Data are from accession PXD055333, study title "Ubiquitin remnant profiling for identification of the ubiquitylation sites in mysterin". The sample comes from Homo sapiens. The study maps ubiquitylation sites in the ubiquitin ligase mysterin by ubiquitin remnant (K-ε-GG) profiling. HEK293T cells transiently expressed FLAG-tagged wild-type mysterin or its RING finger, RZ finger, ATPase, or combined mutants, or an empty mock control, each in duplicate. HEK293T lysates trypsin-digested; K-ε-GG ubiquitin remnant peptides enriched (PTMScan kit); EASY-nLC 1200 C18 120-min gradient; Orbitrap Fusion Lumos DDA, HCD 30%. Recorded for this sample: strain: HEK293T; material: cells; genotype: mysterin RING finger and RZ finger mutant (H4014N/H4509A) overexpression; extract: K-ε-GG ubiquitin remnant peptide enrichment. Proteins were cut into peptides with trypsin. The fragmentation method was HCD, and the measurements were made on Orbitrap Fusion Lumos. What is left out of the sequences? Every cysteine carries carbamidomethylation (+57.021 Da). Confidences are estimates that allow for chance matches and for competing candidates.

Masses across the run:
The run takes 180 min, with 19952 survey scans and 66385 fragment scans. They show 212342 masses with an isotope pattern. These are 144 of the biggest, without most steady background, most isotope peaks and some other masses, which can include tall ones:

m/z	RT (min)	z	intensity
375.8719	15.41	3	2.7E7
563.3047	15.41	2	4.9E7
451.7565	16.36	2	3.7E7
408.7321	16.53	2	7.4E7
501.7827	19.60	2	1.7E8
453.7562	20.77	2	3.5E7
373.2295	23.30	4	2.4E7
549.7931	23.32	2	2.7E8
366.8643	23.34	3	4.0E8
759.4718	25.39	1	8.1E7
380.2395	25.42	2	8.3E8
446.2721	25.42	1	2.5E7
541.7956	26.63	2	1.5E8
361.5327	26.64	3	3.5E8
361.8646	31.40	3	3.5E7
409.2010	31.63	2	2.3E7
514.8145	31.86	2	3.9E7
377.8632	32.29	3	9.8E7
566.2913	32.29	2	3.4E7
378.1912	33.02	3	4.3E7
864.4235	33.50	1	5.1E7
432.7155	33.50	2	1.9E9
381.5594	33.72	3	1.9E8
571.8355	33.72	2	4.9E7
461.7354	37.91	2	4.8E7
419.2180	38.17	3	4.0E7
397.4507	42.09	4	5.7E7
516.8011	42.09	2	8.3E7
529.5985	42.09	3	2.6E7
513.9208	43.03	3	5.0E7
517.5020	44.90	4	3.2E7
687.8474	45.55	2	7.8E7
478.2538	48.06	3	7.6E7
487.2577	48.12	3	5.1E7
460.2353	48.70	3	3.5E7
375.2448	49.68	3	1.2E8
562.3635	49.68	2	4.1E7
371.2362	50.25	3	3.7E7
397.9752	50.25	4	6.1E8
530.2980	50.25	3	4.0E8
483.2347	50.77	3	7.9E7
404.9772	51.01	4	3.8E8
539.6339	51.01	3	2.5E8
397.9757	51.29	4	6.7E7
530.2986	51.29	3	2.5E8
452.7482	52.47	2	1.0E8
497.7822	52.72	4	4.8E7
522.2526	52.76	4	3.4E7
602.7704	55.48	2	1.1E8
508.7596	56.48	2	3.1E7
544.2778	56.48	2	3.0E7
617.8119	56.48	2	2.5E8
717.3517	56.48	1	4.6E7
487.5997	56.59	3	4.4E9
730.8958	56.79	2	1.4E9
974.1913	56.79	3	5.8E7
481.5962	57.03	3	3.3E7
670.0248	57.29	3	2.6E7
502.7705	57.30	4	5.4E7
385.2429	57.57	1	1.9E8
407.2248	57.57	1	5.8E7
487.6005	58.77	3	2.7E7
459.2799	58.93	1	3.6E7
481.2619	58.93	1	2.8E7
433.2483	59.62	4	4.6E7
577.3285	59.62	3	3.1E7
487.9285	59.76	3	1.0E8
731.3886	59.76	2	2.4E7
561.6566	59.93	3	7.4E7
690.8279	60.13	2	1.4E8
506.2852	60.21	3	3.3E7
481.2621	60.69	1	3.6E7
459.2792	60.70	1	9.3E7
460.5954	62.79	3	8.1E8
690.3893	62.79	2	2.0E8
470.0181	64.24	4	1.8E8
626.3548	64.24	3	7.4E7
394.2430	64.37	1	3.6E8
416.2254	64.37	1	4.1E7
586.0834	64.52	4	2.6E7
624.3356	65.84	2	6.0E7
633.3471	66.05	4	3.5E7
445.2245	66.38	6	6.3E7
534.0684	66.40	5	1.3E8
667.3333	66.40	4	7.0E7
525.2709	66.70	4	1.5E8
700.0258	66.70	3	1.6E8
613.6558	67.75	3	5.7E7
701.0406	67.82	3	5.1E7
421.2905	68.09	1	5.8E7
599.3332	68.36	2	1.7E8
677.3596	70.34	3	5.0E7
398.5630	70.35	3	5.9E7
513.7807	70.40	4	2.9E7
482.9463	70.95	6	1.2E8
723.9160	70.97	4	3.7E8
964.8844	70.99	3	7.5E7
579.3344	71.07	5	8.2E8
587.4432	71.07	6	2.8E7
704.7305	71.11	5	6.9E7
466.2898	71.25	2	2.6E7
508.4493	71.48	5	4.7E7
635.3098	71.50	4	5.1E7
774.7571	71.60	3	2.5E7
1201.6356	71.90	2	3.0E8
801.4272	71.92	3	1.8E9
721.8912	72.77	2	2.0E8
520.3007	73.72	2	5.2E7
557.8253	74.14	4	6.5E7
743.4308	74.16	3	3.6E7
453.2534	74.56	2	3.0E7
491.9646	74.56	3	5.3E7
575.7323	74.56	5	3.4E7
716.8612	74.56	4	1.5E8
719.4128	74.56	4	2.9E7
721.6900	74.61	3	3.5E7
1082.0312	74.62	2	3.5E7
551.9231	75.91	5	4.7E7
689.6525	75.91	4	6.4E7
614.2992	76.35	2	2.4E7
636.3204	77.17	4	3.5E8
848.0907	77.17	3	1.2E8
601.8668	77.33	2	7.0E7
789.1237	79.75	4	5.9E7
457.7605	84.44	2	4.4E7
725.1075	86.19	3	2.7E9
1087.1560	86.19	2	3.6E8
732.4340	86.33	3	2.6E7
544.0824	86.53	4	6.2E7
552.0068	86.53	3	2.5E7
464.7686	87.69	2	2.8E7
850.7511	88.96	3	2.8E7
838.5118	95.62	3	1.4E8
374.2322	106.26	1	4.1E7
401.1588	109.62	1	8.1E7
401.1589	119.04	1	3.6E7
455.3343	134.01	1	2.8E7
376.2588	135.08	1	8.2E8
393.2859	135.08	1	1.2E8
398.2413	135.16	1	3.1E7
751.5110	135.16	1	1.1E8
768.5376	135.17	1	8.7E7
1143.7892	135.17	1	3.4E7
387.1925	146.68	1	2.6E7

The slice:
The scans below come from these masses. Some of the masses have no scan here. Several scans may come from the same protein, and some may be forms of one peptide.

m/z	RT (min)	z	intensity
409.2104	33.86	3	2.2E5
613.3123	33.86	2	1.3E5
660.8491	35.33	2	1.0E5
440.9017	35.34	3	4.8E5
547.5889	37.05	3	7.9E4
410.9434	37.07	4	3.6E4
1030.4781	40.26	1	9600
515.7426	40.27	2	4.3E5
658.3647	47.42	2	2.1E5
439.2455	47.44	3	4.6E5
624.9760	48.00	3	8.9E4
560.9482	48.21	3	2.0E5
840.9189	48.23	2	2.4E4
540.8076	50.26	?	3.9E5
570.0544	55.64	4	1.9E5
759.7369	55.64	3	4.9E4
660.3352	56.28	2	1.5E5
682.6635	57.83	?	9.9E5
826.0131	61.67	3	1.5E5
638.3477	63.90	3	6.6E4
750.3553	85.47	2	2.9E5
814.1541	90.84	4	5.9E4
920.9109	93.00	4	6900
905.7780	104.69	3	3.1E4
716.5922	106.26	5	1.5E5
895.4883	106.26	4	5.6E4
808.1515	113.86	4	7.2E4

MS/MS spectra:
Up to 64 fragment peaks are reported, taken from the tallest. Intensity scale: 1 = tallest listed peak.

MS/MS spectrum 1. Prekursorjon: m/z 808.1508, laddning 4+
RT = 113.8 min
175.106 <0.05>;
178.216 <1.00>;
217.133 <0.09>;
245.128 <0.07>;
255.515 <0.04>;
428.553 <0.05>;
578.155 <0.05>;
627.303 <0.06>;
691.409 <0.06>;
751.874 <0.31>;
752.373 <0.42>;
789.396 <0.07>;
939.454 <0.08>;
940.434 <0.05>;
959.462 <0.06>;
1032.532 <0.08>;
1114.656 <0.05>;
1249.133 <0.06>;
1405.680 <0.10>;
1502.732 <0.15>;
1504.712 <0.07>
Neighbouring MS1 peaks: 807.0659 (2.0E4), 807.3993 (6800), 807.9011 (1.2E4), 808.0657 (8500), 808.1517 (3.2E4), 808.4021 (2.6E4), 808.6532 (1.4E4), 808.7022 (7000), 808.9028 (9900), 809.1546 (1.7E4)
Fragment assignments:
y12++ 751.874
y12++ isotope 752.373
y6 789.396
y15++ 939.454
b9 1032.532
y11 1405.680
y12 1502.732
Best match: SVVQQYLDVVGYPFMPPYWGLGFHLCR as its M+1 isotope 60%

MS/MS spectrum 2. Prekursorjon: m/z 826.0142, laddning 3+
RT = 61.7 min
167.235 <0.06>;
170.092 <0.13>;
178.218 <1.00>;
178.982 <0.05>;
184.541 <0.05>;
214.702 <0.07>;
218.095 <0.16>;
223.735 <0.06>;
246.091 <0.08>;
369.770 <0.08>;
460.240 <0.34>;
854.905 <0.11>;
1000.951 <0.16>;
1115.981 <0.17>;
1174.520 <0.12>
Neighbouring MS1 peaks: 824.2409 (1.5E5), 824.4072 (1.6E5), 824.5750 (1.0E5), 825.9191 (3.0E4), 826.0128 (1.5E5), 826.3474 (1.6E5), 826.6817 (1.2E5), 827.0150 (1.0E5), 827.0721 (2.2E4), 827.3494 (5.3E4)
Fragment assignments:
a2 218.095
b2 246.091
y4 460.240
y13++ 854.905
y15++ 1000.951
y17++ 1115.981
Best match: NMDDYEDFDEK(+114.04)HSIYPSEK 60%

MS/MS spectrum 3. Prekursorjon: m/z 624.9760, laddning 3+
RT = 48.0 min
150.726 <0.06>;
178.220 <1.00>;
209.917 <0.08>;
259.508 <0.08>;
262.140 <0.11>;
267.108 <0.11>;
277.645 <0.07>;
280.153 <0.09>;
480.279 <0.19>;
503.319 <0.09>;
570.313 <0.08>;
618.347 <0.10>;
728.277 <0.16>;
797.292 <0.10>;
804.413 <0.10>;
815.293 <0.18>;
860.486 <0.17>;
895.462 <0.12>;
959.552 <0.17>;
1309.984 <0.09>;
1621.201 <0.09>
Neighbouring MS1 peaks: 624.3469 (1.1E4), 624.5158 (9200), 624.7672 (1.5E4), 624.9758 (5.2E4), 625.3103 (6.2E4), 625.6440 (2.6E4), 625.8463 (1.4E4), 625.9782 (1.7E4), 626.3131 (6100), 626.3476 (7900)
Fragment assignments:
y2 262.140
b2 267.108
y7++ 480.279
y4 503.319
y5 618.347
b7-H2O 797.292
b7 815.293
y6 860.486
y7 959.552
Best match: HESQMDSVVK(+114.04)DLKDK 99%

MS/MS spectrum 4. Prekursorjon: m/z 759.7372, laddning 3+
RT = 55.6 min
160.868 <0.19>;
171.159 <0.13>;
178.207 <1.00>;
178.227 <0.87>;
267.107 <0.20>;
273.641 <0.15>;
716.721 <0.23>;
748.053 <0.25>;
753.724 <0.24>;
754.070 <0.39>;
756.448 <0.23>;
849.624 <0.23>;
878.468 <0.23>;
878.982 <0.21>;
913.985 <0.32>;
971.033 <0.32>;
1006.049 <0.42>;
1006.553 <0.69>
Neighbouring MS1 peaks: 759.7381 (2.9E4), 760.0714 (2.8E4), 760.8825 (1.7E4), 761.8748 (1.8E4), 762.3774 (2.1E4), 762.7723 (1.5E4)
Fragment assignments:
b2 267.107
y17+++ 716.721
parent-H2O+++ 753.724
parent-NH3+++ 754.070
y13++ 878.468
y14++ 913.985
y16++ 1006.049
y16++ isotope 1006.553
Best match: EHALAQAELLK(+114.04)RQEELER 60%

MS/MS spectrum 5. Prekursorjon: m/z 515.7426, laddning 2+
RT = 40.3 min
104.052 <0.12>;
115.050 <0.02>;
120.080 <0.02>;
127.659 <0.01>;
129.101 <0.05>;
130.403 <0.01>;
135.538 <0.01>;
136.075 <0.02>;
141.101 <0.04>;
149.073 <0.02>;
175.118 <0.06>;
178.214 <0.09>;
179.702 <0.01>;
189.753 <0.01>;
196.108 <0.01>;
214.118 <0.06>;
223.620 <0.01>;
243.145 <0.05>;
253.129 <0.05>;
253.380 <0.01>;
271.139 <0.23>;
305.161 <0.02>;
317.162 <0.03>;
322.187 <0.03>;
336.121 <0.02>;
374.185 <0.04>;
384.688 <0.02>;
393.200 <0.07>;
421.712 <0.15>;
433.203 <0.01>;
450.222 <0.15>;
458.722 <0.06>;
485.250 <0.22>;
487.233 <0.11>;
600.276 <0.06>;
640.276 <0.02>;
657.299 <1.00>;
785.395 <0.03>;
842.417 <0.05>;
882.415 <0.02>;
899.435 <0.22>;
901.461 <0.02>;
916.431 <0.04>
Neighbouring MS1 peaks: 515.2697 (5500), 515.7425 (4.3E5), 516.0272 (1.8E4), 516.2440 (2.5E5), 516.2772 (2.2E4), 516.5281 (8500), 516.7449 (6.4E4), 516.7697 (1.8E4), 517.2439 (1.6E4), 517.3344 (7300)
Fragment assignments:
Imm-M 104.052
Imm-F 120.080
Imm-Y 136.075
y1 175.118
y2-NH3 305.161
y2 322.187
GDY internal 336.121
b2 374.185
y6++ 450.222
y3 485.250
y4 600.276
y5-NH3 640.276
y5 657.299
y6-NH3 882.415
y6 899.435
Best match: MK(+114.04)GDYFR 99%

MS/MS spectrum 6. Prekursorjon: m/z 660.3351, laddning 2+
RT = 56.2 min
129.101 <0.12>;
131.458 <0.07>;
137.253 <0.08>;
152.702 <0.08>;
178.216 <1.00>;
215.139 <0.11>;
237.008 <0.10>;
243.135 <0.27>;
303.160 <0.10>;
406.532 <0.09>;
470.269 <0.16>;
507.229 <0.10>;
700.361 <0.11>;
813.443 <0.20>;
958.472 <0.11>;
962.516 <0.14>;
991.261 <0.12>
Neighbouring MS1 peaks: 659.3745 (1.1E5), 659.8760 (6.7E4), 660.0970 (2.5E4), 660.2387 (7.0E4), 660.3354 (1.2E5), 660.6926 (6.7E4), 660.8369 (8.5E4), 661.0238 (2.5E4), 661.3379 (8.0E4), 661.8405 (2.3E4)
Fragment assignments:
y2-NH3 243.135
b3 470.269
y4 507.229
b5 700.361
b6 813.443
Best match: INK(+114.04)TEICSQL 90%

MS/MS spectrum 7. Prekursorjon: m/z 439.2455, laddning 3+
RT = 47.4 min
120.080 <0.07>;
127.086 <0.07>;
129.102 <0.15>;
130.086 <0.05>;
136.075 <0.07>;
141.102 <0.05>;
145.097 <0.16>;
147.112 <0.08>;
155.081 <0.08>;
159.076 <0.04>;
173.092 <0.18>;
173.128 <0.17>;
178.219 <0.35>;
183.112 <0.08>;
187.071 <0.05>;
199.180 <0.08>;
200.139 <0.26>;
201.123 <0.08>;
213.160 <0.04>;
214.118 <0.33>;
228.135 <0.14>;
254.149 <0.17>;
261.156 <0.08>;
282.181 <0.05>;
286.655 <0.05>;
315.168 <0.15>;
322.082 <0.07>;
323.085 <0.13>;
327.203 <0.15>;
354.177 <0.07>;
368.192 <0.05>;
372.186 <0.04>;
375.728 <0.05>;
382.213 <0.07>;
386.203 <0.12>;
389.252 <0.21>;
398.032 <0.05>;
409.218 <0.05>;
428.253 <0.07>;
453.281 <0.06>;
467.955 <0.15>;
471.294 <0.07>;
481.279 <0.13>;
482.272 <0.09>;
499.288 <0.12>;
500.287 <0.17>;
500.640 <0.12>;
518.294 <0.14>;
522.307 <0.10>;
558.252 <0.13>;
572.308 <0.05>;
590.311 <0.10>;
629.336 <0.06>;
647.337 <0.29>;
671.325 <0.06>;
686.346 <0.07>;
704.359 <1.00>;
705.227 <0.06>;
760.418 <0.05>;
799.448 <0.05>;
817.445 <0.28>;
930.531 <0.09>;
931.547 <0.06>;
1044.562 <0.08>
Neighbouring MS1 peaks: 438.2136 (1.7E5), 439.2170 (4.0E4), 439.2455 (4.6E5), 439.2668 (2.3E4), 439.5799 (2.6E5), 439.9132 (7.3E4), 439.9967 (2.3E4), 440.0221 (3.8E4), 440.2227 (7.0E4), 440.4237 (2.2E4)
Fragment assignments:
y1-H2O 129.102
y1-NH3 130.086
a2 145.097
y1 147.112
b2-H2O 155.081
GE-CO internal 159.076
b2 173.092
TV-CO internal 173.128
TV-H2O internal 183.112
GE internal 187.071
NL-CO internal 200.139
TV internal 201.123
VN internal 214.118
NL internal 228.135
b3-H2O 254.149
y4-H2O++ 315.168
VNL internal 327.203
EK(+114.04)-H2O internal 354.177
b4-H2O 368.192
EK(+114.04) internal 372.186
b4 386.203
y2 389.252
y6++ 409.218
TVNL internal 428.253
a5 471.294
b5-H2O 481.279
b5 499.288
y3-H2O 500.287
y3 518.294
GEEK(+114.04) internal 558.252
y4 647.337
y5-H2O 686.346
y5 704.359
y6 817.445
y7 930.531
y8 1044.562
Best match: ATVNLLGEEK(+114.04)K 99%

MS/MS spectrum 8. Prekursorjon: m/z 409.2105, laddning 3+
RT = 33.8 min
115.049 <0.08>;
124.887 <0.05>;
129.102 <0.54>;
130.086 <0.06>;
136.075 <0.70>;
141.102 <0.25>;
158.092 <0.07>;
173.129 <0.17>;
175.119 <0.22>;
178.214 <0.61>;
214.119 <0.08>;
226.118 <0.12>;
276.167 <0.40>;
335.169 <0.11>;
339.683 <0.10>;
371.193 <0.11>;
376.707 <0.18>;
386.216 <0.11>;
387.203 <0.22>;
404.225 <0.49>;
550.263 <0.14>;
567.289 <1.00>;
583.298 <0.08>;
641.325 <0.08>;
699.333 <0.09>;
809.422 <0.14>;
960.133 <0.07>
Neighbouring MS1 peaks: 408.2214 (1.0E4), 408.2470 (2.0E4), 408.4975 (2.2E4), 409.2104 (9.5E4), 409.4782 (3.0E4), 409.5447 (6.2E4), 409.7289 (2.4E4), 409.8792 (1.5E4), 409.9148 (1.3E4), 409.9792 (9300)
Fragment assignments:
Imm-Y 136.075
y1-NH3 158.092
y1 175.119
y2 276.167
y3-H2O 386.216
y3-NH3 387.203
y3 404.225
y4-NH3 550.263
y4 567.289
b5-H2O 641.325
y5 809.422
Best match: ESSLK(+114.04)YQTR 99%

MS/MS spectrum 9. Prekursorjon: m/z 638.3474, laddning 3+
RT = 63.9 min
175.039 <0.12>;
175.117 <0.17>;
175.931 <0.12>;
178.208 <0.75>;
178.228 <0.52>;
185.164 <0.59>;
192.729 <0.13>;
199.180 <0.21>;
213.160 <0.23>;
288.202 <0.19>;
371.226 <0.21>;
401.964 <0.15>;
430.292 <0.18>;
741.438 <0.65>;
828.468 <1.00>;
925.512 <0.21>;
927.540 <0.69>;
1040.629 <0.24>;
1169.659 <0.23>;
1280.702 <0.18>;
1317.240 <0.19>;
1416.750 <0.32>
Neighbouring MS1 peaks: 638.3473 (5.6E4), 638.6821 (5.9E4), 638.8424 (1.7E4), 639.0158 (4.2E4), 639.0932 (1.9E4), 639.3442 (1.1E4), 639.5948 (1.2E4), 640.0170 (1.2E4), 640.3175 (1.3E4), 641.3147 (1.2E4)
Fragment assignments:
y1 175.117
a2 185.164
b2 213.160
y5++ 371.226
y5 741.438
y6 828.468
y7 927.540
y8 1040.629
y9 1169.659
y11 1416.750
Best match: VLGQVSCELVSPK(+114.04)LNR 99%

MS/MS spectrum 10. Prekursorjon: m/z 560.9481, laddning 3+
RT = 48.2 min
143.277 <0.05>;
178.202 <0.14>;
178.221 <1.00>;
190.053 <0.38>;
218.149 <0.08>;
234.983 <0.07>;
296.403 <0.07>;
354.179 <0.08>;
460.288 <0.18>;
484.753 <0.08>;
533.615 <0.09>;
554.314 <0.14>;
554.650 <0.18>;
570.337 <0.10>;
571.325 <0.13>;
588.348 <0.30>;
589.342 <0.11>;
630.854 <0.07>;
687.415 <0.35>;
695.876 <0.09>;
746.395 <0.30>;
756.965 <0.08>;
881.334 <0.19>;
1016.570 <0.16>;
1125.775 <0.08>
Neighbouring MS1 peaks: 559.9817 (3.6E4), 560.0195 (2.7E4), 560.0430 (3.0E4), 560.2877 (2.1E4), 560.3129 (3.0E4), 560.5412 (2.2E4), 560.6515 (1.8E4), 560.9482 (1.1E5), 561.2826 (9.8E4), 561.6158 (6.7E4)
Fragment assignments:
b1 190.053
y2 218.149
y3 460.288
y4-H2O 570.337
y4-NH3 571.325
y4 588.348
y5 687.415
y11++ 695.876
y12++ 746.395
b7 881.334
y8 1016.570
Best match: (+42.01)-M(+15.99)TMDKSELVQK(+114.04)AK 98%

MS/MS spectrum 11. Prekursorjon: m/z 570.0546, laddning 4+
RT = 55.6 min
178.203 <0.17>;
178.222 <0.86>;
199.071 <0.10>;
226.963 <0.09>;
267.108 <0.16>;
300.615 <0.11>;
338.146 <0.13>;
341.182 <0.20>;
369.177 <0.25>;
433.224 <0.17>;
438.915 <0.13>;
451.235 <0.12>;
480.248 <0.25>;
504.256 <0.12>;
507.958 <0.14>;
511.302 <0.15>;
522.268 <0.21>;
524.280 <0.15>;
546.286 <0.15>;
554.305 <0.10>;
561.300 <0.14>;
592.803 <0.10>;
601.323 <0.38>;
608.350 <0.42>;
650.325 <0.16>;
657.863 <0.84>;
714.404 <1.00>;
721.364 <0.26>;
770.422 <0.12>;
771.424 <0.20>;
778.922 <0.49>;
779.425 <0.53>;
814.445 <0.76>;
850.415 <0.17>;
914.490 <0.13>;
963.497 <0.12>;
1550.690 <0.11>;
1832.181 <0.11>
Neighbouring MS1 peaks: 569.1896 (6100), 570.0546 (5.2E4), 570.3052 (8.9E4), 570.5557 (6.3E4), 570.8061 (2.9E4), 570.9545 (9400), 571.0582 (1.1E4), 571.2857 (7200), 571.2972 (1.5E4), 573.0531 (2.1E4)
Fragment assignments:
b2 267.108
b3 338.146
b4-H2O 433.224
y9+++ 438.915
b4 451.235
y7++ 480.248
b5-H2O 504.256
b5 522.268
y4 546.286
y8-NH3++ 592.803
y8++ 601.323
b6 650.325
y9++ 657.863
y10++ 714.404
b7 721.364
y11-NH3++ 770.422
y11++ 778.922
y11++ isotope 779.425
y12++ 814.445
b8 850.415
b9 963.497
Best match: EHALAQAELLK(+114.04)RQEELER 99%

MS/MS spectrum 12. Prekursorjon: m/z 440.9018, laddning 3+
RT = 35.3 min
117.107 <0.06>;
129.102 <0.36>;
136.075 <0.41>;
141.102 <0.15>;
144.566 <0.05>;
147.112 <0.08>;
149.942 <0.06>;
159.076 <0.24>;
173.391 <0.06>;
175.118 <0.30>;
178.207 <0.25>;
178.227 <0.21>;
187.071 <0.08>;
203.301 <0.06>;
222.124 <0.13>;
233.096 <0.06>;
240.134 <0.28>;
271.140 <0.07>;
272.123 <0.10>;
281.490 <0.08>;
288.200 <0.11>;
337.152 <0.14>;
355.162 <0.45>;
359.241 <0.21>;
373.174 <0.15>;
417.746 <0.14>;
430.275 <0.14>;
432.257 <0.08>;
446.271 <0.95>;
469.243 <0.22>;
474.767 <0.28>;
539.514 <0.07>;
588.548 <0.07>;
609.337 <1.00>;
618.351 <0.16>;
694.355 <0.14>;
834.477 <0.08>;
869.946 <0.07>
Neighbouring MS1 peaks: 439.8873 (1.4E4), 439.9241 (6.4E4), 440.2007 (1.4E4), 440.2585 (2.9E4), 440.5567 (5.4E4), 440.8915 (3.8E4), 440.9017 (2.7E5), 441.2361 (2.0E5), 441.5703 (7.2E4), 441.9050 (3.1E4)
Fragment assignments:
Imm-Y 136.075
SA internal 159.076
y1 175.118
b2-H2O 240.134
y2 288.200
b3-H2O 355.162
y3 359.241
b3 373.174
y4 446.271
y7++ 474.767
y5 609.337
b5-H2O 694.355
Best match: EKDPK(+114.04)YSALR 99%

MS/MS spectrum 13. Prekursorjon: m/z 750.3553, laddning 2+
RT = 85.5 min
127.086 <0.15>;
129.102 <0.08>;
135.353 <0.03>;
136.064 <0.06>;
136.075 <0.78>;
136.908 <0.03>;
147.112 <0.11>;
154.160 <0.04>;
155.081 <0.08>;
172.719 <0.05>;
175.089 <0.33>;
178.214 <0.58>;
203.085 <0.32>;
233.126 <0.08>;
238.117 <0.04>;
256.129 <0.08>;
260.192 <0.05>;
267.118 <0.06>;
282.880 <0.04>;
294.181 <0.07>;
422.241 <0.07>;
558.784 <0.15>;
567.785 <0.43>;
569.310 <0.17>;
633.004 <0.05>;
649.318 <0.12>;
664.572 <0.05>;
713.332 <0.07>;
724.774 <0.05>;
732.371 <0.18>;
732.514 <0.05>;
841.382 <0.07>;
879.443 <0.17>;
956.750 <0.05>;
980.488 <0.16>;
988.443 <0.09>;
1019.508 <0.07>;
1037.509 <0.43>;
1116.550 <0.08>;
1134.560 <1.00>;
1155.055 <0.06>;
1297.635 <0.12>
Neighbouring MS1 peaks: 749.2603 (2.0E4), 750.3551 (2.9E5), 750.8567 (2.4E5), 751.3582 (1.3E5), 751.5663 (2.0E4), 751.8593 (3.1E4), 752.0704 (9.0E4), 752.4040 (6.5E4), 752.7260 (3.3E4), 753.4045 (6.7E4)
Fragment assignments:
PG-CO internal 127.086
y1-H2O 129.102
Imm-Y 136.075
y1 147.112
PG internal 155.081
a2 175.089
b2 203.085
PGT-H2O internal 238.117
PGT internal 256.129
y2 294.181
y3 422.241
y9-H2O++ 558.784
y9++ 567.785
y4 569.310
y10++ 649.318
PGTFYF internal 713.332
y5 732.371
y6 879.443
y7 980.488
y8-H2O 1019.508
y8 1037.509
y9-H2O 1116.550
y9 1134.560
y10 1297.635
Best match: AMYPGTFYFQFK 99%

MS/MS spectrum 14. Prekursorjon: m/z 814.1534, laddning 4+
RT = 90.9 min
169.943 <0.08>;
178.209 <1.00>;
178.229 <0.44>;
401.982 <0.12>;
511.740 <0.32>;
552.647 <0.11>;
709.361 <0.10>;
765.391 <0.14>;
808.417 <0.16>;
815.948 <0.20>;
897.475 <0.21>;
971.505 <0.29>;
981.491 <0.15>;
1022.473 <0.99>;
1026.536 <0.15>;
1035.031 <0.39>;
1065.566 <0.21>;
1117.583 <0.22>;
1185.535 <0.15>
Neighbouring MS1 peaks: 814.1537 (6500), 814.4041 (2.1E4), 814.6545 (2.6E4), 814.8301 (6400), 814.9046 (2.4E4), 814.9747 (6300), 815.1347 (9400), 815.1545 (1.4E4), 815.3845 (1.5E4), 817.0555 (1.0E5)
Fragment assignments:
y8++ 511.740
y6 765.391
b14++ 815.948
b15++ 897.475
y8 1022.473
b9 1026.536
b17++ 1035.031
y9 1185.535
Best match: HSNVNLTIFTARLYYFQYPCYQEGLR 60%

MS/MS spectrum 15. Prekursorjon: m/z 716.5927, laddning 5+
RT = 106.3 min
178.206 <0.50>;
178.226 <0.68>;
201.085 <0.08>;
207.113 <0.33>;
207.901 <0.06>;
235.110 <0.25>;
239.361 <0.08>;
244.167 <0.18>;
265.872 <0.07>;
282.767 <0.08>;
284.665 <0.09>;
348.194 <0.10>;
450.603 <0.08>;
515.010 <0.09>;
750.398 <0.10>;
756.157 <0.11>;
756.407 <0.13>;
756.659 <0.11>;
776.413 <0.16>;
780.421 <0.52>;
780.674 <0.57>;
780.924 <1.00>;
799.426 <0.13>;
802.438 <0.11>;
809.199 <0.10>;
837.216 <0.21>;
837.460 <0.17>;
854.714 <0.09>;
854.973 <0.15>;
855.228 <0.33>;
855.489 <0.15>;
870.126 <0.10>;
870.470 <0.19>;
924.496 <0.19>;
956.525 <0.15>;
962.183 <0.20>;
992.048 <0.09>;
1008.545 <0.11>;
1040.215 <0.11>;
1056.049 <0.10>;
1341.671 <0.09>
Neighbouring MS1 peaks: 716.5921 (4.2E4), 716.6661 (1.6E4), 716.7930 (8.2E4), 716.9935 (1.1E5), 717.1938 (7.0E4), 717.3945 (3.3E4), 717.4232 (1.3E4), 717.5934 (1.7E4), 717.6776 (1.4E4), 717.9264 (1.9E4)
Fragment assignments:
a2 207.113
b2 235.110
y2 244.167
b3 348.194
y6 780.421
b13++ 799.426
y14++ 802.438
y23+++ 870.126
y24+++ 924.496
y25+++ 962.183
b18-NH3++ 1008.545
y27+++ 1040.215
Best match: YALLPHLYTLFHQAHVAGETVARPLFLEFPK 90%

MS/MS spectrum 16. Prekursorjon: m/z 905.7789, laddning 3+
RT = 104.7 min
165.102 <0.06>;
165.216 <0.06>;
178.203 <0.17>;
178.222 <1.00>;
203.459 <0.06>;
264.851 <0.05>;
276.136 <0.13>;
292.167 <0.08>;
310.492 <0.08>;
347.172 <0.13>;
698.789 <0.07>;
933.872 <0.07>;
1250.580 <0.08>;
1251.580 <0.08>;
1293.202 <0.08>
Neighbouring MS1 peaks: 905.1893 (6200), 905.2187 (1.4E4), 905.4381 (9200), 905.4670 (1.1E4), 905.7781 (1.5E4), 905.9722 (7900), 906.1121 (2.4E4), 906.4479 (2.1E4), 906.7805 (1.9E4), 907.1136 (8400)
Fragment assignments:
b2 276.136
b3 347.172
y10 1250.580
y10 isotope 1251.580
Best match: FQALCNLYGAITIAQAM(+15.99)IFCHTR 60%

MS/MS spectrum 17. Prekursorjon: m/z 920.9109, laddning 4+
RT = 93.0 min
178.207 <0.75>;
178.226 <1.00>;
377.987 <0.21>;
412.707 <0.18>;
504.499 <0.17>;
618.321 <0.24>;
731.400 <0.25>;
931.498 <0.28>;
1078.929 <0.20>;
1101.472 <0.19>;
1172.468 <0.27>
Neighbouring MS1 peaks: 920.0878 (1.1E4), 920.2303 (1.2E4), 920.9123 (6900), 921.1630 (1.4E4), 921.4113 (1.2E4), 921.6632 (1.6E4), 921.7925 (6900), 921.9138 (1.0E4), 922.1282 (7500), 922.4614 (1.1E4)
Fragment assignments:
y5 618.321
y6 731.400
y8 931.498
Best match: AFVDNYGVAMEMAEK(+114.04)CCQANAQFAEISENLR 60%

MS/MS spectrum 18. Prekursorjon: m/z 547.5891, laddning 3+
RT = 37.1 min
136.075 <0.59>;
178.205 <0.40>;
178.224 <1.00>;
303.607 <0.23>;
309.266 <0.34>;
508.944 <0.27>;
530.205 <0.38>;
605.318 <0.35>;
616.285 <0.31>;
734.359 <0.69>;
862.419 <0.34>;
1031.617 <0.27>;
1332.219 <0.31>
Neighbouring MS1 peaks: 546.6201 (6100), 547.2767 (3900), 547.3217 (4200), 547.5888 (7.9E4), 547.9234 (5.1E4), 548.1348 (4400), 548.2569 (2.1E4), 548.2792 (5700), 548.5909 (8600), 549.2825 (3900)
Fragment assignments:
Imm-Y 136.075
y4 605.318
b5 616.285
y5 734.359
y6 862.419
Best match: KCPTEYQEK(+114.04)MGR 90%

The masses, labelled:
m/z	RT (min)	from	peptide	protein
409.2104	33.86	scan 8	ESSLK(+114.04)YQTR	BUB3
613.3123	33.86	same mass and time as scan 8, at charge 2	ESSLK(+114.04)YQTR	BUB3
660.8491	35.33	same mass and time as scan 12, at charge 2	EKDPK(+114.04)YSALR	TMEM205
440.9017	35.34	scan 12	EKDPK(+114.04)YSALR	TMEM205
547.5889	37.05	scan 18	KCPTEYQEK(+114.04)MGR	LMBRD2
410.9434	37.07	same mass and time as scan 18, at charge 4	KCPTEYQEK(+114.04)MGR	LMBRD2
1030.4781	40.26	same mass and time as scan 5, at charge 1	MK(+114.04)GDYFR	YWHAB (or a close relative)
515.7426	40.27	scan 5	MK(+114.04)GDYFR	YWHAB (or a close relative)
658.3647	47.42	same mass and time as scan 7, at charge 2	ATVNLLGEEK(+114.04)K	REEP5
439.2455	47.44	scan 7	ATVNLLGEEK(+114.04)K	REEP5
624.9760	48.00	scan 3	HESQMDSVVK(+114.04)DLKDK	REEP5
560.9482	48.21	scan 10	(+42.01)-M(+15.99)TMDKSELVQK(+114.04)AK	YWHAB
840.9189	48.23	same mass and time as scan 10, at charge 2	(+42.01)-M(+15.99)TMDKSELVQK(+114.04)AK	YWHAB
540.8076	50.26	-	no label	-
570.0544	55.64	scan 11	EHALAQAELLK(+114.04)RQEELER	SCAMP1
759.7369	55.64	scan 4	EHALAQAELLK(+114.04)RQEELER (uncertain)	SCAMP1, if the peptide is right
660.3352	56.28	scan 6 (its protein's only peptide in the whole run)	INK(+114.04)TEICSQL	STEAP1 (rests on one peptide)
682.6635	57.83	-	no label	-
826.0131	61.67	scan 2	NMDDYEDFDEK(+114.04)HSIYPSEK (uncertain)	LMBRD2, if the peptide is right
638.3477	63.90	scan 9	VLGQVSCELVSPK(+114.04)LNR	EXOSC9
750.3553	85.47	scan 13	AMYPGTFYFQFK	APOBEC3C
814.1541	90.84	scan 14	HSNVNLTIFTARLYYFQYPCYQEGLR (uncertain)	APOBEC3C, if the peptide is right
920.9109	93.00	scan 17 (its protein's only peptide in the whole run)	AFVDNYGVAMEMAEK(+114.04)CCQANAQFAEISENLR (uncertain)	BCR, if the peptide is right (rests on one peptide)
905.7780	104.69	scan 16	FQALCNLYGAITIAQAM(+15.99)IFCHTR (uncertain)	DDX19A (or a close relative), if the peptide is right
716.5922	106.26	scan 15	YALLPHLYTLFHQAHVAGETVARPLFLEFPK	GAA
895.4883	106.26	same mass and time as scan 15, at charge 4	YALLPHLYTLFHQAHVAGETVARPLFLEFPK	GAA
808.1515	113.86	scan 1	SVVQQYLDVVGYPFMPPYWGLGFHLCR as its M+1 isotope (uncertain)	GAA, if the peptide is right

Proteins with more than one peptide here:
- Scans 3 and 7: 2 peptides of Receptor expression-enhancing protein 5 (REEP5, Q00765). These scans cover residues 148-162 and 177-187 of its 189 residues.
- Scans 5 and 10: 2 peptides of 14-3-3 protein beta/alpha (YWHAB, P31946). These scans cover residues 1-13 and 123-129 of its 246 residues. 1 of the peptides could also come from a close relative.